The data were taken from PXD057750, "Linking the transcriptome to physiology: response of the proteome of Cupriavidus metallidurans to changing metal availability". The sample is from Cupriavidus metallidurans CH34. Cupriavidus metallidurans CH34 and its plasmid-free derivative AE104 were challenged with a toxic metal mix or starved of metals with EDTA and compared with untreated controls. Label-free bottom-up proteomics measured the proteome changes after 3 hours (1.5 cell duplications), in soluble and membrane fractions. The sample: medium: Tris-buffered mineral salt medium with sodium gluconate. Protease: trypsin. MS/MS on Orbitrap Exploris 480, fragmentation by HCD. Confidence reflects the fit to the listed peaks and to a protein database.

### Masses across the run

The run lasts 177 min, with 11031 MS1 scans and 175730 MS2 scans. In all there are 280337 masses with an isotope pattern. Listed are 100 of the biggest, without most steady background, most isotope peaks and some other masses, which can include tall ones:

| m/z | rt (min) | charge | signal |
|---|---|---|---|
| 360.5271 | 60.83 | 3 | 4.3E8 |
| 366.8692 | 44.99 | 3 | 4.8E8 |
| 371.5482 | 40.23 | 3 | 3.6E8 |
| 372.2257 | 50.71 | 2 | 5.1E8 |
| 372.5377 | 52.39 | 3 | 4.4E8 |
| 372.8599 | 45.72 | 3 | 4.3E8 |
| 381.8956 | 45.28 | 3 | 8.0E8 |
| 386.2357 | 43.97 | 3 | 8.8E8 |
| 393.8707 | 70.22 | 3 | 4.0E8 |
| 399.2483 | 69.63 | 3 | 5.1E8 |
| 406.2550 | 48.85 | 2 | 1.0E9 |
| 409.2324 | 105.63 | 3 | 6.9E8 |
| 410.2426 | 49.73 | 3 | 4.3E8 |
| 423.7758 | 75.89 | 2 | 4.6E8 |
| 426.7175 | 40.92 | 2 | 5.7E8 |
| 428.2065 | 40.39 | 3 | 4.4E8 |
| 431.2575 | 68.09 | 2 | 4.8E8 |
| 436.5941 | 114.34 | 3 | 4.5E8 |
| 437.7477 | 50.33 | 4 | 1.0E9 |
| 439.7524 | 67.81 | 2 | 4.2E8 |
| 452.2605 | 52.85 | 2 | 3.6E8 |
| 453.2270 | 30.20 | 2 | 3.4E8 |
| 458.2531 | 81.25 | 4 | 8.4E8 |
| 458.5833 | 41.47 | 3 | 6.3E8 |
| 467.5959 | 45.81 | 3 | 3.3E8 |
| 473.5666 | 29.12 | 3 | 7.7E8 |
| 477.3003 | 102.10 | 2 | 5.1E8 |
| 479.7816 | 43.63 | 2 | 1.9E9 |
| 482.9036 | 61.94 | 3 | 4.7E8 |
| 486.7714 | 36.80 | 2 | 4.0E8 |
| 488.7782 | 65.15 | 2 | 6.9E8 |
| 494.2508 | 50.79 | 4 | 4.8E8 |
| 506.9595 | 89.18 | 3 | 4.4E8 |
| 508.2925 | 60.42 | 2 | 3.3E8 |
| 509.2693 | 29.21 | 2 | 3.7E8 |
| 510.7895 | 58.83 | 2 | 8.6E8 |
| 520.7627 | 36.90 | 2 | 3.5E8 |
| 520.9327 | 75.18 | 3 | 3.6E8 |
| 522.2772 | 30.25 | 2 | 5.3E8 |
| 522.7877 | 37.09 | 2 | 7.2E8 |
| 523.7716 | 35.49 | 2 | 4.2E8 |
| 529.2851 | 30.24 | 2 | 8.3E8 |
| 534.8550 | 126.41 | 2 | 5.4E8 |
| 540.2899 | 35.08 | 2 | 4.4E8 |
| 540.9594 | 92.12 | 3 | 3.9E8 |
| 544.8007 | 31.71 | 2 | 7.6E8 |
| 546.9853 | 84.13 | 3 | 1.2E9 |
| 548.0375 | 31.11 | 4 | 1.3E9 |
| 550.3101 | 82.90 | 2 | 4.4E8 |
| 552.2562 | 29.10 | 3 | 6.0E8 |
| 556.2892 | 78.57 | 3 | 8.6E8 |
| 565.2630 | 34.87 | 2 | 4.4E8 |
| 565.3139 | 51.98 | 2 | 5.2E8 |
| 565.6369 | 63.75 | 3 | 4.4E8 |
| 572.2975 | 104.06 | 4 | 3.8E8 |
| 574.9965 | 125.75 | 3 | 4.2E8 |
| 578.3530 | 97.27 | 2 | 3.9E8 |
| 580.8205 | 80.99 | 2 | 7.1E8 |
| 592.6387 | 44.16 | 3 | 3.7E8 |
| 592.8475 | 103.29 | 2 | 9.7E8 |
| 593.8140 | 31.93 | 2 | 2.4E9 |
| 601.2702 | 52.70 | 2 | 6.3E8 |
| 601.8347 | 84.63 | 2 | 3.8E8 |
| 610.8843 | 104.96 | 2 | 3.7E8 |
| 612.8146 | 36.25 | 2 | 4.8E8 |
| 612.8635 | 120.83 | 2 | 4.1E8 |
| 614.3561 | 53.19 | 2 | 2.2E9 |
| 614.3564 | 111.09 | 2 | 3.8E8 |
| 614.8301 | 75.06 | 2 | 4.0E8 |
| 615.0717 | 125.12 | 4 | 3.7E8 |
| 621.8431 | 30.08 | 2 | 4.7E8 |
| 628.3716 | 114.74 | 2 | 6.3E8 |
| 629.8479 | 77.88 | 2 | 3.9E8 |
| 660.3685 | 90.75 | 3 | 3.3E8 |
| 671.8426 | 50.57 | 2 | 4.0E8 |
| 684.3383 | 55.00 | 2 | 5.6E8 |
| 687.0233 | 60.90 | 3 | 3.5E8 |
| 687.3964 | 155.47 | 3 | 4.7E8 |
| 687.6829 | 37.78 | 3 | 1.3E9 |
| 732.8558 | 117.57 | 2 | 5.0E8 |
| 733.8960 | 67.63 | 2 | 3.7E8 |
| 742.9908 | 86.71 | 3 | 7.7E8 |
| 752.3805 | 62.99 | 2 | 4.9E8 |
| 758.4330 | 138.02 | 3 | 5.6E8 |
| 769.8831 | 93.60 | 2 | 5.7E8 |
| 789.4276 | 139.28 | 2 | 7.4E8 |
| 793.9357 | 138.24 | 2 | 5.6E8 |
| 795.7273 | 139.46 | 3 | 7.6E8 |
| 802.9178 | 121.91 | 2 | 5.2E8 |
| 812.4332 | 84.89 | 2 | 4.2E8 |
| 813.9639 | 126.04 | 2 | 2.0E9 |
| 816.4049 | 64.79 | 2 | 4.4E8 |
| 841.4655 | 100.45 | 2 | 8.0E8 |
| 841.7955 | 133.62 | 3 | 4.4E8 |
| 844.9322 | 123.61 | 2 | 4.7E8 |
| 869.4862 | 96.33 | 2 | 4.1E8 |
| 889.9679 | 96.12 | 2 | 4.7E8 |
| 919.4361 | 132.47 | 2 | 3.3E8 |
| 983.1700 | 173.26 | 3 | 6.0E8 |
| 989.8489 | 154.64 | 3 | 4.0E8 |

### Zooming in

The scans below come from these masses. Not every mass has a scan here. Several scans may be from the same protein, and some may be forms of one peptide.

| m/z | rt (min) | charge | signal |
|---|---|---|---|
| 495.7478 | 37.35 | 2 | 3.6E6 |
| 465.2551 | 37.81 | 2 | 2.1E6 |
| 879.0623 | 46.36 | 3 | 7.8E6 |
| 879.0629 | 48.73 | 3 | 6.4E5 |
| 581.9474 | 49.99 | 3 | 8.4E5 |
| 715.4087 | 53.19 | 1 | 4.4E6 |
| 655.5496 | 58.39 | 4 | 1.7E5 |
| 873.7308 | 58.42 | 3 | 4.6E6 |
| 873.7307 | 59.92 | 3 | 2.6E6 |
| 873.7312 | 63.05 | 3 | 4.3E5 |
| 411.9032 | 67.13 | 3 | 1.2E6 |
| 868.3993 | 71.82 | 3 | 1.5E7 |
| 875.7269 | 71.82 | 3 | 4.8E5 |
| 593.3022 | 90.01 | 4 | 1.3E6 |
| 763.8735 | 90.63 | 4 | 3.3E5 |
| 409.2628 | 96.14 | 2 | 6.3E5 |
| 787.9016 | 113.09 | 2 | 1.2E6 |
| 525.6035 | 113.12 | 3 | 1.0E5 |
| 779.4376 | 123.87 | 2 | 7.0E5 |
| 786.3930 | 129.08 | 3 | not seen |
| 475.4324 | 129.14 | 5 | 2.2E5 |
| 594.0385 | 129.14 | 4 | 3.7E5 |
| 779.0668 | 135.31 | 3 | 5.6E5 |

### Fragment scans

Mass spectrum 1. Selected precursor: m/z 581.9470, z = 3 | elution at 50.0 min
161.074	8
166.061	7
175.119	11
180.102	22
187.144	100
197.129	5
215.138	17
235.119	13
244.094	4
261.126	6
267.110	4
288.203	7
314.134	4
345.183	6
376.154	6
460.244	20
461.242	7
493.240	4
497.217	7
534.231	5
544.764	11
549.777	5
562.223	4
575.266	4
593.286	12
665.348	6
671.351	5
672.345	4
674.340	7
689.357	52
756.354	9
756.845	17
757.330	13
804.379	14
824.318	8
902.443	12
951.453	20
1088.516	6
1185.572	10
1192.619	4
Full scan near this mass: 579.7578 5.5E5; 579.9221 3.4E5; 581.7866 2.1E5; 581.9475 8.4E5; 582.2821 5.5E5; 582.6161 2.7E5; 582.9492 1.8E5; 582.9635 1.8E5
Peptide call: TLQDTPHFDPTNTTR [0.99]
Marked peaks:
161.074	8	?
166.061	7	?
175.119	11	y1
180.102	22	y3-H2O^2+
187.144	100	a2
197.129	5	b2-H2O
215.138	17	b2
235.119	13	internal PH
244.094	4	internal QD
261.126	6	?
267.110	4	?
288.203	7	?
314.134	4	internal DTP
345.183	6	y6^2+
376.154	6	?
460.244	20	?
461.242	7	?
493.240	4	?
497.217	7	internal PHFD
534.231	5	?
544.764	11	y9^2+
549.777	5	?
562.223	4	?
575.266	4	?
593.286	12	y10^2+
665.348	6	?
671.351	5	y6-H2O
672.345	4	?
674.340	7	?
689.357	52	y6
756.354	9	y13-H2O^2+
756.845	17	y13-NH3^2+
757.330	13	?
804.379	14	y7
824.318	8	?
902.443	12	?
951.453	20	y8
1088.516	6	y9
1185.572	10	y10
1192.619	4	?

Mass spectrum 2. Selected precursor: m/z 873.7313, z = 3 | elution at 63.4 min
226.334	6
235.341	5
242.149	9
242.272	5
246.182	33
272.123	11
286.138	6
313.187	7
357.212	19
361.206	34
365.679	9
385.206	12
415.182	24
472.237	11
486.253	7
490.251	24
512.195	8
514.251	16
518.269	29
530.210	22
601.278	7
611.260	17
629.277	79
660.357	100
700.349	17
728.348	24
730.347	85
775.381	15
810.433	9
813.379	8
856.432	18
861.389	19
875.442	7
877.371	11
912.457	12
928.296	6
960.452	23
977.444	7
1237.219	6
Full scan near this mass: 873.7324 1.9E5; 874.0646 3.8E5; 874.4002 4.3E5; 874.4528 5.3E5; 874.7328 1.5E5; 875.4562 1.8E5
Peptide call: LQAAM[Oxidation]EEAQGQGGDSGIVMPDGSQAR [0.60]; or another sequence or form [0.40]
Marked peaks:
226.334	6	?
235.341	5	?
242.149	9	b2
242.272	5	?
246.182	33	?
272.123	11	?
286.138	6	?
313.187	7	b3
357.212	19	internal SGIV
361.206	34	?
365.679	9	y7^2+
385.206	12	?
415.182	24	?
472.237	11	?
486.253	7	?
490.251	24	?
512.195	8	?
514.251	16	?
518.269	29	y5
530.210	22	?
601.278	7	?
611.260	17	?
629.277	79	?
660.357	100	?
700.349	17	?
728.348	24	?
730.347	85	y7
775.381	15	?
810.433	9	?
813.379	8	?
856.432	18	?
861.389	19	y8
875.442	7	?
877.371	11	?
912.457	12	?
928.296	6	?
960.452	23	y9
977.444	7	?
1237.219	6	?

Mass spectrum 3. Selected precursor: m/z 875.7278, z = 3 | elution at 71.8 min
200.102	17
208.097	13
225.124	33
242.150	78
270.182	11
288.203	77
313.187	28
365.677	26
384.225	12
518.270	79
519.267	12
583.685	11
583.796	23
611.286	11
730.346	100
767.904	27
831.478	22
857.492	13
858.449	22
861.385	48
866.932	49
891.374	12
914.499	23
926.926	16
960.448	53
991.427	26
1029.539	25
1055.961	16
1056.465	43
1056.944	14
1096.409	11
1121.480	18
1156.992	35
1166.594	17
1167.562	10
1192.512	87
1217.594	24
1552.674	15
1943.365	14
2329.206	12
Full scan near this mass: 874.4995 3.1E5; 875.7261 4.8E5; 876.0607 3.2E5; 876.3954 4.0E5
Peptide call: LQAAMEEAQGQGGDSGIVMPDGSQAR plus a sodium ion in place of a proton (+21.982 Da), site not determined [0.40]; or another sequence or form [0.60]
Marked peaks:
200.102	17	internal QA
208.097	13	?
225.124	33	b2-NH3
242.150	78	b2
270.182	11	internal GIV
288.203	77	?
313.187	28	b3
365.677	26	y7^2+
384.225	12	b4
518.270	79	y5
519.267	12	?
583.685	11	?
583.796	23	?
611.286	11	?
730.346	100	y7
767.904	27	?
831.478	22	?
857.492	13	?
858.449	22	?
861.385	48	y8
866.932	49	?
891.374	12	?
914.499	23	?
926.926	16	y19^2+
960.448	53	y9
991.427	26	y20^2+
1029.539	25	?
1055.961	16	y21^2+
1056.465	43	?
1056.944	14	?
1096.409	11	?
1121.480	18	y22^2+
1156.992	35	y23^2+
1166.594	17	?
1167.562	10	?
1192.512	87	y24^2+
1217.594	24	y12
1552.674	15	?
1943.365	14	?
2329.206	12	?

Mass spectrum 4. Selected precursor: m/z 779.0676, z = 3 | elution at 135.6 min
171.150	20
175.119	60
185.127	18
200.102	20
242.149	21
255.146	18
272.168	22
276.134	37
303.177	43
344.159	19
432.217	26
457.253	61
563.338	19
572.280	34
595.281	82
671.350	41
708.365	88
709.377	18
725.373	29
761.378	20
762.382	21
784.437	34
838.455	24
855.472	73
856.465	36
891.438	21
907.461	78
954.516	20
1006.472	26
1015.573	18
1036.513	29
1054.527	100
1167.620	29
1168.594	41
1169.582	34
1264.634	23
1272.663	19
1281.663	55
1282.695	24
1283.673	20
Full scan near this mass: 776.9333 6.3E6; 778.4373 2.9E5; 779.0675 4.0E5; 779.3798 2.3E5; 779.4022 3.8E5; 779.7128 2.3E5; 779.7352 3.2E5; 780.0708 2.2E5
Peptide call: AGFQAIHLSEINFQALYEQR [0.99]
Marked peaks:
171.150	20	?
175.119	60	y1
185.127	18	internal AI
200.102	20	internal QA
242.149	21	?
255.146	18	?
272.168	22	?
276.134	37	b3
303.177	43	y2
344.159	19	?
432.217	26	y3
457.253	61	?
563.338	19	?
572.280	34	?
595.281	82	y4
671.350	41	?
708.365	88	y5
709.377	18	?
725.373	29	b7
761.378	20	?
762.382	21	y6-NH3
784.437	34	?
838.455	24	b8
855.472	73	?
856.465	36	?
891.438	21	?
907.461	78	y7
954.516	20	?
1006.472	26	?
1015.573	18	?
1036.513	29	b10-H2O
1054.527	100	b10
1167.620	29	b11
1168.594	41	?
1169.582	34	?
1264.634	23	b12-NH3
1272.663	19	?
1281.663	55	b12
1282.695	24	?
1283.673	20	?

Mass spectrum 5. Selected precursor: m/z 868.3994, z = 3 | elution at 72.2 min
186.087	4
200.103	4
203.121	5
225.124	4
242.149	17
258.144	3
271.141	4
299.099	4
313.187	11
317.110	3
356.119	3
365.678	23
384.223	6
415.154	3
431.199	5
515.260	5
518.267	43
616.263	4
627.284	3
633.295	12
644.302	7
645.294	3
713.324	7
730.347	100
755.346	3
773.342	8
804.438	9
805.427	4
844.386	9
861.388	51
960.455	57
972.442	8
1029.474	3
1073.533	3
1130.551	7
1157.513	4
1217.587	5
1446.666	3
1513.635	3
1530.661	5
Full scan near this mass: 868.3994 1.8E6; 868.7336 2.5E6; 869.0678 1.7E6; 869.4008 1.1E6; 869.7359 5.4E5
Peptide call: LQAAMEEAQGQGGDSGIVMPDGSQAR [0.99]
Marked peaks:
186.087	4	internal QG
200.103	4	internal QA
203.121	5	?
225.124	4	b2-NH3
242.149	17	b2
258.144	3	internal SGI
271.141	4	internal QAA
299.099	4	?
313.187	11	b3
317.110	3	internal GGDS
356.119	3	?
365.678	23	y7^2+
384.223	6	b4
415.154	3	?
431.199	5	y8^2+
515.260	5	b5
518.267	43	y5
616.263	4	y6-NH3
627.284	3	b6-NH3
633.295	12	y6
644.302	7	b6
645.294	3	?
713.324	7	y7-NH3
730.347	100	y7
755.346	3	b7-H2O
773.342	8	b7
804.438	9	?
805.427	4	?
844.386	9	b8
861.388	51	y8
960.455	57	y9
972.442	8	b9
1029.474	3	b10
1073.533	3	y10
1130.551	7	y11
1157.513	4	b11
1217.587	5	y12
1446.666	3	y15
1513.635	3	b16-NH3
1530.661	5	b16

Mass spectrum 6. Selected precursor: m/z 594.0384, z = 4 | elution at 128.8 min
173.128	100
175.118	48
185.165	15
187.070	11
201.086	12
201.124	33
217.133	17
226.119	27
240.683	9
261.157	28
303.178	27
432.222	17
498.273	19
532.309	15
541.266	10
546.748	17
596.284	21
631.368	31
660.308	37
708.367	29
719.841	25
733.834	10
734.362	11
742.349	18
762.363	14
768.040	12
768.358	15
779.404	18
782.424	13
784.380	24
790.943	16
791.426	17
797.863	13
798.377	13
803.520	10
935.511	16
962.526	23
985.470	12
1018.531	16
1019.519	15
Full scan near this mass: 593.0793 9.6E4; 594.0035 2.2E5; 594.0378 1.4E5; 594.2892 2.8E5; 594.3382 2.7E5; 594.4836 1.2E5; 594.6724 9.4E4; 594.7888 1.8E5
Against scan 4, this peptide measures about 37.94 Da heavier. Recurring here: that scan's y1, y2, y3 and y5.
Peptide call: AGFQAIHLSEINFQALYEQR, carrying a calcium ion in place of two protons (+37.947 Da) at an undetermined site [0.90]
Marked peaks:
173.128	100	?
175.118	48	y1
185.165	15	?
187.070	11	?
201.086	12	?
201.124	33	?
217.133	17	?
226.119	27	?
240.683	9	?
261.157	28	?
303.178	27	y2
432.222	17	y3
498.273	19	?
532.309	15	?
541.266	10	?
546.748	17	b10^2+
596.284	21	?
631.368	31	?
660.308	37	b12^2+
708.367	29	y5
719.841	25	?
733.834	10	b13^2+
734.362	11	?
742.349	18	?
762.363	14	y6-NH3
768.040	12	y19^3+
768.358	15	y12^2+
779.404	18	y6
782.424	13	?
784.380	24	?
790.943	16	?
791.426	17	?
797.863	13	b14^2+
798.377	13	?
803.520	10	?
935.511	16	?
962.526	23	?
985.470	12	y16^2+
1018.531	16	?
1019.519	15	?

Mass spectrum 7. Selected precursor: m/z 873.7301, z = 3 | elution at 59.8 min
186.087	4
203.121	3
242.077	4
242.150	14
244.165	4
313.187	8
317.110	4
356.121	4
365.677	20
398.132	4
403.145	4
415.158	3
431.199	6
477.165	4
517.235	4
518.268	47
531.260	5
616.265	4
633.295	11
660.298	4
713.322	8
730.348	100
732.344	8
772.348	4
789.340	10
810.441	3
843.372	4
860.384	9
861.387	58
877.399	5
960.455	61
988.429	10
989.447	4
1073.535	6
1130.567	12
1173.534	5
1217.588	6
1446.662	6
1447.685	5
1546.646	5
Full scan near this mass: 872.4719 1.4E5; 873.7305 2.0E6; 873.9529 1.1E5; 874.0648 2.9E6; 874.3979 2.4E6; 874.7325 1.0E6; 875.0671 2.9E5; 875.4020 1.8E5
Relative to scan 5, the neutral mass is about 15.99 Da heavier. Recurring here: scan 5's y7^2+, y8, y8^2+, y9, y10, y11, y12 and y15. Moved by the same mass: scan 5's b5 to 531.260, b6 to 660.298, b7 to 789.340, b8 to 860.384, b9 to 988.429.
Peptide call: LQAAM[Oxidation]EEAQGQGGDSGIVMPDGSQAR [0.99]
Marked peaks:
186.087	4	internal QG
203.121	3	?
242.077	4	?
242.150	14	b2
244.165	4	?
313.187	8	b3
317.110	4	internal GGDS
356.121	4	?
365.677	20	y7^2+
398.132	4	?
403.145	4	?
415.158	3	?
431.199	6	y8^2+
477.165	4	internal AM[Oxidation]EE
517.235	4	?
518.268	47	y5
531.260	5	b5
616.265	4	y6-NH3
633.295	11	y6
660.298	4	b6
713.322	8	y7-NH3
730.348	100	y7
732.344	8	?
772.348	4	?
789.340	10	b7
810.441	3	?
843.372	4	?
860.384	9	b8
861.387	58	y8
877.399	5	?
960.455	61	y9
988.429	10	b9
989.447	4	?
1073.535	6	y10
1130.567	12	y11
1173.534	5	b11
1217.588	6	y12
1446.662	6	y15
1447.685	5	?
1546.646	5	b16

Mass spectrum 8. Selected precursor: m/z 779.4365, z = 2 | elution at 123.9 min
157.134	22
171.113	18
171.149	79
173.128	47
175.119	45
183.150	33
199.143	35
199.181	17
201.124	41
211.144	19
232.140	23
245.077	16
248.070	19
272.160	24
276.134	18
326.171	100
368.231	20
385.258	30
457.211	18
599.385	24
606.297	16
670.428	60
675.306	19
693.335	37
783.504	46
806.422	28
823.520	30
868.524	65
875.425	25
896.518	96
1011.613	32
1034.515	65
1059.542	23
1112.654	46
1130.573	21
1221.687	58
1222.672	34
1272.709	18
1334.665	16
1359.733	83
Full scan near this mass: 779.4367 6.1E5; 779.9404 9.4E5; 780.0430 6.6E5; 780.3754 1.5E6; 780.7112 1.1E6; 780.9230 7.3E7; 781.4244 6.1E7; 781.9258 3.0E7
Peptide call: VVSC[Carbamidomethyl]TDLLATLPLR [0.99]
Marked peaks:
157.134	22	?
171.113	18	?
171.149	79	a2
173.128	47	?
175.119	45	y1
183.150	33	?
199.143	35	b2
199.181	17	?
201.124	41	?
211.144	19	?
232.140	23	?
245.077	16	?
248.070	19	?
272.160	24	?
276.134	18	?
326.171	100	?
368.231	20	y3-NH3
385.258	30	y3
457.211	18	?
599.385	24	y5
606.297	16	?
670.428	60	y6
675.306	19	?
693.335	37	?
783.504	46	y7
806.422	28	?
823.520	30	?
868.524	65	?
875.425	25	?
896.518	96	?
1011.613	32	y9
1034.515	65	?
1059.542	23	?
1112.654	46	y10
1130.573	21	?
1221.687	58	?
1222.672	34	?
1272.709	18	y11
1334.665	16	?
1359.733	83	y12

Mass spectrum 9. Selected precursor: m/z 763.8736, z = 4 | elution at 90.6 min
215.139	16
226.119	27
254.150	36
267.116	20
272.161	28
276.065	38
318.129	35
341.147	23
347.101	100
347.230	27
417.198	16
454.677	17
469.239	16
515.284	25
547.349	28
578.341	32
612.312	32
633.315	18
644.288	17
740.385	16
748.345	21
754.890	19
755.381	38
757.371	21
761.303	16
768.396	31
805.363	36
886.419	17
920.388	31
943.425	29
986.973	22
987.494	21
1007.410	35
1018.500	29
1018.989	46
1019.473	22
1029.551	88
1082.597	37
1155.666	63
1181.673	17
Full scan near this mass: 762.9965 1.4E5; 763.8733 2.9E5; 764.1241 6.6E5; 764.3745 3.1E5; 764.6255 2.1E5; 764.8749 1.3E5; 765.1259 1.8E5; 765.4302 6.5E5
Peptide call: no peptide assigned

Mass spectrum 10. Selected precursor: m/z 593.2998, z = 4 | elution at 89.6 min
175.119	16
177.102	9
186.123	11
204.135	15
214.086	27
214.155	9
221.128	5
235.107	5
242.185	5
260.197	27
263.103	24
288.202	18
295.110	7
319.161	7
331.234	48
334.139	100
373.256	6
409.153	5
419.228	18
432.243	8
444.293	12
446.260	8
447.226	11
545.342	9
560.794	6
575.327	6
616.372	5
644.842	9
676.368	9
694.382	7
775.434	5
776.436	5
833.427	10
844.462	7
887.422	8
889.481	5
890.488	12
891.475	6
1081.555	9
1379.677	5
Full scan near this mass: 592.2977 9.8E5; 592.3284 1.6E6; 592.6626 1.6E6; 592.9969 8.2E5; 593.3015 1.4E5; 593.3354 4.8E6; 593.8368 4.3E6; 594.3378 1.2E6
Peptide call: not identified
Seems to contain ions of: FM[Oxidation]NVLMLDGK/2 at m/z 592.30, with y2 204.135, b2 295.110, y3 319.161, b3 409.153, y4 432.243, y6 676.368, y7 775.434, y8 889.481

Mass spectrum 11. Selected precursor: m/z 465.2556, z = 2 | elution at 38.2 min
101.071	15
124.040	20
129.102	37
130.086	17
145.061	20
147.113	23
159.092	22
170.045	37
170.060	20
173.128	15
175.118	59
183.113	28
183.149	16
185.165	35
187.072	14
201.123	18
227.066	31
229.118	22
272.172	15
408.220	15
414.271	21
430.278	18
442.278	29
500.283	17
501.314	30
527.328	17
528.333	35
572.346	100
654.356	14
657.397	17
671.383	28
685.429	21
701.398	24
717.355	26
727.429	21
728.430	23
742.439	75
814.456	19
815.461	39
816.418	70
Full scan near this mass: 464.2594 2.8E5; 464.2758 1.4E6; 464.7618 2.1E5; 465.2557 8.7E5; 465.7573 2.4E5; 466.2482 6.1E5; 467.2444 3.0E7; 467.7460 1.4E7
Peptide call: unassigned

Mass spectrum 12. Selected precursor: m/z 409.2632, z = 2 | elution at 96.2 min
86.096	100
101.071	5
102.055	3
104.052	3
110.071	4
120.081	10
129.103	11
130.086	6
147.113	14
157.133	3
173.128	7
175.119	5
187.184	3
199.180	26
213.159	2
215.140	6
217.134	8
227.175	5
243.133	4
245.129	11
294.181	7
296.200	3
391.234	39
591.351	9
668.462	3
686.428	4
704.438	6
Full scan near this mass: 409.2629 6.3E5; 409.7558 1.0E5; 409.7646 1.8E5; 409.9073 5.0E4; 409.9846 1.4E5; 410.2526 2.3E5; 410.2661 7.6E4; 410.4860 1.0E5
Peptide call: LLSLPFK [0.90]
Marked peaks:
86.096	100	imm(L/I)
101.071	5	?
102.055	3	?
104.052	3	?
110.071	4	?
120.081	10	imm(F)
129.103	11	y1-H2O
130.086	6	y1-NH3
147.113	14	y1
157.133	3	?
173.128	7	?
175.119	5	?
187.184	3	?
199.180	26	a2
213.159	2	?
215.140	6	?
217.134	8	internal PF-CO
227.175	5	b2
243.133	4	?
245.129	11	internal PF
294.181	7	y2
296.200	3	b3-H2O
391.234	39	y3
591.351	9	y5
668.462	3	?
686.428	4	y6-H2O
704.438	6	y6

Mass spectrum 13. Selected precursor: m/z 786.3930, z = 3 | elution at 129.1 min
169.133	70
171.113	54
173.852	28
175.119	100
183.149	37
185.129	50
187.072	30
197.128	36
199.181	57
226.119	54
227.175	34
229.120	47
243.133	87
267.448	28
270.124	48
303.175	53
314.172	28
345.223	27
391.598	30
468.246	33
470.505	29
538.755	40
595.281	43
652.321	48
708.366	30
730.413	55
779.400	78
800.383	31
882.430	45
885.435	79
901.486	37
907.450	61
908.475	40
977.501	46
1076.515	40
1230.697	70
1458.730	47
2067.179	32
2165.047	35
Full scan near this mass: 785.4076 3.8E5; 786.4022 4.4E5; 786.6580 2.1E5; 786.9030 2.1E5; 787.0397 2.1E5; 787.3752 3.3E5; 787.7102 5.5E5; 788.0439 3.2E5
Relative to scan 4, the neutral mass is about 21.98 Da heavier. Recurring here: that scan's y1, y2, y4, y5 and y7. Moved by the same mass: scan 4's b10 to 1076.515.
Peptide call: AGFQAIHLSEINFQALYEQR and a sodium ion in place of a proton (+21.982 Da), position not fixed by the fragments [0.90]
Marked peaks:
169.133	70	?
171.113	54	?
173.852	28	?
175.119	100	y1
183.149	37	?
185.129	50	?
187.072	30	?
197.128	36	?
199.181	57	?
226.119	54	?
227.175	34	?
229.120	47	?
243.133	87	?
267.448	28	?
270.124	48	?
303.175	53	y2
314.172	28	?
345.223	27	?
391.598	30	?
468.246	33	?
470.505	29	?
538.755	40	b10^2+
595.281	43	y4
652.321	48	b12^2+
708.366	30	y5
730.413	55	?
779.400	78	y6
800.383	31	?
882.430	45	?
885.435	79	y14^2+
901.486	37	?
907.450	61	y7
908.475	40	b9-NH3
977.501	46	y16^2+
1076.515	40	b10
1230.697	70	?
1458.730	47	?
2067.179	32	?
2165.047	35	b19-H2O

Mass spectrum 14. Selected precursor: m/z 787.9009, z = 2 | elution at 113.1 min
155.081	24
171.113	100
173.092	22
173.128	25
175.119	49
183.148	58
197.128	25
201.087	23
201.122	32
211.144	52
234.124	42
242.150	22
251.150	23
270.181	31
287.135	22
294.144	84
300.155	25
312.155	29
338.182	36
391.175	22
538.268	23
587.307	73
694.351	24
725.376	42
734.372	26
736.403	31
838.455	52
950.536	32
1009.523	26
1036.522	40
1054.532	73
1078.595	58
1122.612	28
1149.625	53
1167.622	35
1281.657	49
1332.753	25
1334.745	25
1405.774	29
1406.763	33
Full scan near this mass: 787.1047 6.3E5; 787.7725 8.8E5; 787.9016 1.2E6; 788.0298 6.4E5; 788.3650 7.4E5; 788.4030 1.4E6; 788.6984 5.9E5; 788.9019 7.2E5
Compared with scan 4, this peptide measures about 760.39 Da lighter. Recurring here: scan 4's b7, b8, b10, b11 and b12.
Peptide call: AGFQAIHLSEINFQ [0.85]; or another sequence or form [0.15]
Marked peaks:
155.081	24	?
171.113	100	?
173.092	22	?
173.128	25	?
175.119	49	?
183.148	58	?
197.128	25	?
201.087	23	?
201.122	32	?
211.144	52	?
234.124	42	?
242.150	22	?
251.150	23	?
270.181	31	?
287.135	22	?
294.144	84	y2
300.155	25	?
312.155	29	?
338.182	36	internal HLS
391.175	22	?
538.268	23	?
587.307	73	?
694.351	24	?
725.376	42	b7
734.372	26	?
736.403	31	?
838.455	52	b8
950.536	32	?
1009.523	26	?
1036.522	40	b10-H2O
1054.532	73	b10
1078.595	58	?
1122.612	28	?
1149.625	53	?
1167.622	35	b11
1281.657	49	b12
1332.753	25	?
1334.745	25	?
1405.774	29	?
1406.763	33	?

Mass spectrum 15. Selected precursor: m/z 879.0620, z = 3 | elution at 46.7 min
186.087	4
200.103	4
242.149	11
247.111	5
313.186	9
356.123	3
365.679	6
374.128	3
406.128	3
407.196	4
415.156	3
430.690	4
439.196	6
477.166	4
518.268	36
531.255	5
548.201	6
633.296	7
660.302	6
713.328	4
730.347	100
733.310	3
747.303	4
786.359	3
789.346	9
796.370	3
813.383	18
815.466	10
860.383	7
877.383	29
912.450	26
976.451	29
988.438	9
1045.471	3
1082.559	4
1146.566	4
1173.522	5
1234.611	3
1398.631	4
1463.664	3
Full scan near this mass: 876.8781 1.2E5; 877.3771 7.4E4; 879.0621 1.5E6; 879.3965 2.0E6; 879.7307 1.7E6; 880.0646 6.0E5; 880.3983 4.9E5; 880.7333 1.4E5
Compared with scan 7, the neutral mass is about 16.00 Da heavier. Recurring here: that scan's b7, b8, b9, b11, y5, y6, y7 and y7^2+. Shifted by that mass, divided by the ion's charge: that scan's y8 to 877.383, y8^2+ to 439.196, y9 to 976.451, y11 to 1146.566.
Peptide call: LQAAM[Oxidation]EEAQGQGGDSGIVM[Oxidation]PDGSQAR [0.99]
Marked peaks:
186.087	4	internal QG
200.103	4	internal QA
242.149	11	b2
247.111	5	internal VM[Oxidation]
313.186	9	b3
356.123	3	?
365.679	6	y7^2+
374.128	3	?
406.128	3	internal M[Oxidation]EE
407.196	4	y8-CH4SO^2+
415.156	3	?
430.690	4	?
439.196	6	y8^2+
477.166	4	internal AM[Oxidation]EE
518.268	36	y5
531.255	5	b5
548.201	6	?
633.296	7	y6
660.302	6	b6
713.328	4	y7-NH3
730.347	100	y7
733.310	3	?
747.303	4	?
786.359	3	?
789.346	9	b7
796.370	3	?
813.383	18	y8-CH4SO
815.466	10	?
860.383	7	b8
877.383	29	y8
912.450	26	y9-CH4SO
976.451	29	y9
988.438	9	b9
1045.471	3	b10
1082.559	4	y11-CH4SO
1146.566	4	y11
1173.522	5	b11
1234.611	3	?
1398.631	4	?
1463.664	3	?

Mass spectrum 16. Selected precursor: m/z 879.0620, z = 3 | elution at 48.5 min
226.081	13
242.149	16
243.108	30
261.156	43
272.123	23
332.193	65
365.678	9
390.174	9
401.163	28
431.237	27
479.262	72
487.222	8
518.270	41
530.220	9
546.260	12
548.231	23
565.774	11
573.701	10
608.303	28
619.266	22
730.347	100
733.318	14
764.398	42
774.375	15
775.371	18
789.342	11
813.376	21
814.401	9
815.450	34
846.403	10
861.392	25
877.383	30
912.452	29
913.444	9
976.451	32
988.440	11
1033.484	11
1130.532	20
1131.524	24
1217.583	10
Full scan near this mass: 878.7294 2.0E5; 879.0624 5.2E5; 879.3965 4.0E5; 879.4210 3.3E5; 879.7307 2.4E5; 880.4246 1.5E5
Same precursor as scan 15, but 2 min later. Recurring here: that scan's b2, b7, b9, y5, y7, y7^2+, y8 and y9.
Peptide call: LQAAM[Oxidation]EEAQGQGGDSGIVM[Oxidation]PDGSQAR [0.90]
Marked peaks:
226.081	13	?
242.149	16	b2
243.108	30	internal GQG
261.156	43	?
272.123	23	?
332.193	65	?
365.678	9	y7^2+
390.174	9	?
401.163	28	?
431.237	27	?
479.262	72	?
487.222	8	?
518.270	41	y5
530.220	9	?
546.260	12	?
548.231	23	?
565.774	11	?
573.701	10	?
608.303	28	?
619.266	22	?
730.347	100	y7
733.318	14	?
764.398	42	?
774.375	15	?
775.371	18	?
789.342	11	b7
813.376	21	?
814.401	9	?
815.450	34	?
846.403	10	?
861.392	25	?
877.383	30	y8
912.452	29	y9-CH4SO
913.444	9	?
976.451	32	y9
988.440	11	b9
1033.484	11	?
1130.532	20	?
1131.524	24	?
1217.583	10	?

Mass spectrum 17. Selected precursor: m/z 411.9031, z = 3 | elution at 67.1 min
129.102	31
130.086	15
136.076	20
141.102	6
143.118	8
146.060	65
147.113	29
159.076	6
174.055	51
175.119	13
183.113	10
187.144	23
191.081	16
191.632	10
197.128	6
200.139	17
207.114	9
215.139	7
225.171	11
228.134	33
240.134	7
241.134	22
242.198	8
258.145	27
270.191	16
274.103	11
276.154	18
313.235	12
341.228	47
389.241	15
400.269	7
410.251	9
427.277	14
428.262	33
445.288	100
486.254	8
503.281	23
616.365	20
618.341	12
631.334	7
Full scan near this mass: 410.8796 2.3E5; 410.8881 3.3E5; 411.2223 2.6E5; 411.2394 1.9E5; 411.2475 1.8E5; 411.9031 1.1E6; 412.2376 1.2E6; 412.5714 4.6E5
Peptide call: no peptide assigned

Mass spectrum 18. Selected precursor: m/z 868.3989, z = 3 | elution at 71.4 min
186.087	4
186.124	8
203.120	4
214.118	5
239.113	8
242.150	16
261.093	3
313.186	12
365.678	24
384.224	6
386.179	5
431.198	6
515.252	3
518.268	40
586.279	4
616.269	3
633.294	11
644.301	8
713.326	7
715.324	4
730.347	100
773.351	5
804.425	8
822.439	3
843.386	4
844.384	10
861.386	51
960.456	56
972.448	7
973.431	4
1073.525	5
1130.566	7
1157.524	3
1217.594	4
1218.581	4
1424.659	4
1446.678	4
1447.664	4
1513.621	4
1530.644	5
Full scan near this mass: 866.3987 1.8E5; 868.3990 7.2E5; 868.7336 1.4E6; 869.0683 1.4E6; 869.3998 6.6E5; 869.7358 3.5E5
The same precursor as scan 5. The peaks in common include that scan's y7, y7^2+, y8, y8^2+, y9, y11, y12 and y15.
Peptide call: LQAAMEEAQGQGGDSGIVMPDGSQAR [0.99]
Marked peaks:
186.087	4	internal QG
186.124	8	?
203.120	4	?
214.118	5	?
239.113	8	?
242.150	16	b2
261.093	3	?
313.186	12	b3
365.678	24	y7^2+
384.224	6	b4
386.179	5	?
431.198	6	y8^2+
515.252	3	?
518.268	40	y5
586.279	4	?
616.269	3	y6-NH3
633.294	11	y6
644.301	8	b6
713.326	7	y7-NH3
715.324	4	y15-NH3^2+
730.347	100	y7
773.351	5	b7
804.425	8	?
822.439	3	?
843.386	4	y8-H2O
844.384	10	b8
861.386	51	y8
960.456	56	y9
972.448	7	b9
973.431	4	?
1073.525	5	?
1130.566	7	y11
1157.524	3	b11
1217.594	4	y12
1218.581	4	?
1424.659	4	?
1446.678	4	y15
1447.664	4	?
1513.621	4	b16-NH3
1530.644	5	b16

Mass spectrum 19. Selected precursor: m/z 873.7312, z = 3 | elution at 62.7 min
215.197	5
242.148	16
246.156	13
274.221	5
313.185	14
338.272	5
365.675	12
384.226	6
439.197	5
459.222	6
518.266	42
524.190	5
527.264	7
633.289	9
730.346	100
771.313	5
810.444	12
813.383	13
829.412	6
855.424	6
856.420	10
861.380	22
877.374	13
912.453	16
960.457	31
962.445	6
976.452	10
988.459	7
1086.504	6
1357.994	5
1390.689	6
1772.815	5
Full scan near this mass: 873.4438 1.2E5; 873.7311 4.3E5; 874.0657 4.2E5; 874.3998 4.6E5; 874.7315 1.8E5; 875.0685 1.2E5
Peptide call: LQAAM[Oxidation]EEAQGQGGDSGIVMPDGSQAR [0.50]; or LQAAMEEAQGQGGDSGIVM[Oxidation]PDGSQAR [0.40]
The site of the modification is ambiguous.
Marked peaks (top candidate):
215.197	5	?
242.148	16	b2
246.156	13	y2
274.221	5	?
313.185	14	b3
338.272	5	?
365.675	12	y7^2+
384.226	6	b4
439.197	5	?
459.222	6	?
518.266	42	y5
524.190	5	?
527.264	7	?
633.289	9	y6
730.346	100	y7
771.313	5	?
810.444	12	?
813.383	13	?
829.412	6	?
855.424	6	?
856.420	10	?
861.380	22	y8
877.374	13	?
912.453	16	?
960.457	31	y9
962.445	6	?
976.452	10	?
988.459	7	?
1086.504	6	?
1357.994	5	?
1390.689	6	?
1772.815	5	?

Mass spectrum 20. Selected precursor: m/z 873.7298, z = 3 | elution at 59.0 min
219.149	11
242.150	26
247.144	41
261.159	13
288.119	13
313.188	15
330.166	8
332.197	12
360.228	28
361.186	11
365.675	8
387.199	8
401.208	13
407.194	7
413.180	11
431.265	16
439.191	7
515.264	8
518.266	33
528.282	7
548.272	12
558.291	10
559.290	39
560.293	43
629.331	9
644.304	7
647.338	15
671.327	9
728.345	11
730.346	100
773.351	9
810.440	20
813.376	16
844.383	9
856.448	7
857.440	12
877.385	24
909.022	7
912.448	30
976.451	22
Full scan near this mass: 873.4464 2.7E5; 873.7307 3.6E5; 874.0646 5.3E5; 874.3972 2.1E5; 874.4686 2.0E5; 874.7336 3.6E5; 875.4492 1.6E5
The same precursor as scan 7. A modification may sit on another residue here, which would move the fragments between the two sites. The peaks in common include that scan's b2, b3, y5, y7 and y7^2+.
Peptide call: LQAAMEEAQGQGGDSGIVM[Oxidation]PDGSQAR [0.90]
Marked peaks:
219.149	11	?
242.150	26	b2
247.144	41	?
261.159	13	?
288.119	13	?
313.188	15	b3
330.166	8	?
332.197	12	?
360.228	28	?
361.186	11	?
365.675	8	y7^2+
387.199	8	?
401.208	13	?
407.194	7	y8-CH4SO^2+
413.180	11	?
431.265	16	?
439.191	7	y8^2+
515.264	8	b5
518.266	33	y5
528.282	7	?
548.272	12	?
558.291	10	?
559.290	39	?
560.293	43	?
629.331	9	?
644.304	7	b6
647.338	15	?
671.327	9	?
728.345	11	?
730.346	100	y7
773.351	9	b7
810.440	20	?
813.376	16	?
844.383	9	b8
856.448	7	?
857.440	12	?
877.385	24	y8
909.022	7	?
912.448	30	y9-CH4SO
976.451	22	y9

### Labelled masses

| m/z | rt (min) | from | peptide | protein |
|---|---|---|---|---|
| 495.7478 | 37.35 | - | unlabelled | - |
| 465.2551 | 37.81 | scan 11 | unlabelled | - |
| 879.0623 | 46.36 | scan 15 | LQAAM[Oxidation]EEAQGQGGDSGIVM[Oxidation]PDGSQAR | secB |
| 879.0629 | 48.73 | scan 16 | LQAAM[Oxidation]EEAQGQGGDSGIVM[Oxidation]PDGSQAR | secB |
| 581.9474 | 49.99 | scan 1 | TLQDTPHFDPTNTTR | Transcriptional regulator, LysR-family (Q1LPS1) |
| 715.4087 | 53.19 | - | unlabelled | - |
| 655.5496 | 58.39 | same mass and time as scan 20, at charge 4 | LQAAMEEAQGQGGDSGIVM[Oxidation]PDGSQAR | secB |
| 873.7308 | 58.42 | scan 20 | LQAAMEEAQGQGGDSGIVM[Oxidation]PDGSQAR | secB |
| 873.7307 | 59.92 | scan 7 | LQAAM[Oxidation]EEAQGQGGDSGIVMPDGSQAR | secB |
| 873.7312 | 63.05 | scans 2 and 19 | LQAAM[Oxidation]EEAQGQGGDSGIVMPDGSQAR (uncertain) | secB, if the peptide is right |
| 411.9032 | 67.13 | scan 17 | unlabelled | - |
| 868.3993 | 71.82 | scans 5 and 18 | LQAAMEEAQGQGGDSGIVMPDGSQAR | secB |
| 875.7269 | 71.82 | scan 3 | LQAAMEEAQGQGGDSGIVMPDGSQAR + a sodium ion in place of a proton (+21.982 Da) (site open) (only a guess) | secB, if the peptide is right |
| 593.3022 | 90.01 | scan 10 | unlabelled | - |
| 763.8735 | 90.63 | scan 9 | unlabelled | - |
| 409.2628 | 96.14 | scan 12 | LLSLPFK | Transcriptional regulator, LysR-family (Q1LPS1) |
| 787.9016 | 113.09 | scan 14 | AGFQAIHLSEINFQ | secB |
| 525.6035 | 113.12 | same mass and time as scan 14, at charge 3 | AGFQAIHLSEINFQ | secB |
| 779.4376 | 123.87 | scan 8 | VVSC[Carbamidomethyl]TDLLATLPLR | Transcriptional regulator, LysR-family (Q1LPS1) |
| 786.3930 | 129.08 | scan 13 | AGFQAIHLSEINFQALYEQR plus a sodium ion in place of a proton (+21.982 Da), site not determined | secB |
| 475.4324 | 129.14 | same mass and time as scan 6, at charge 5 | AGFQAIHLSEINFQALYEQR, carrying a calcium ion in place of two protons (+37.947 Da) at an undetermined site | secB |
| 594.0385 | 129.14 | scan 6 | AGFQAIHLSEINFQALYEQR, carrying a calcium ion in place of two protons (+37.947 Da) at an undetermined site | secB |
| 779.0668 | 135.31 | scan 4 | AGFQAIHLSEINFQALYEQR | secB |

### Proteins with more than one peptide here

- Scans 1, 8 and 12: 3 peptides of Transcriptional regulator, LysR-family (Rmet_0969, Q1LPS1). These scans cover residues 83-97, 235-248 and 261-267 of its 313 residues.
- Scans 4, 5, 6, 7, 13, 14, 15, 16, 18, 19 and 20: 3 peptides of Protein-export protein SecB (secB, Q1LRT6). These scans cover residues 126-171 of its 172 residues. Scans 2 and 3 may belong here too.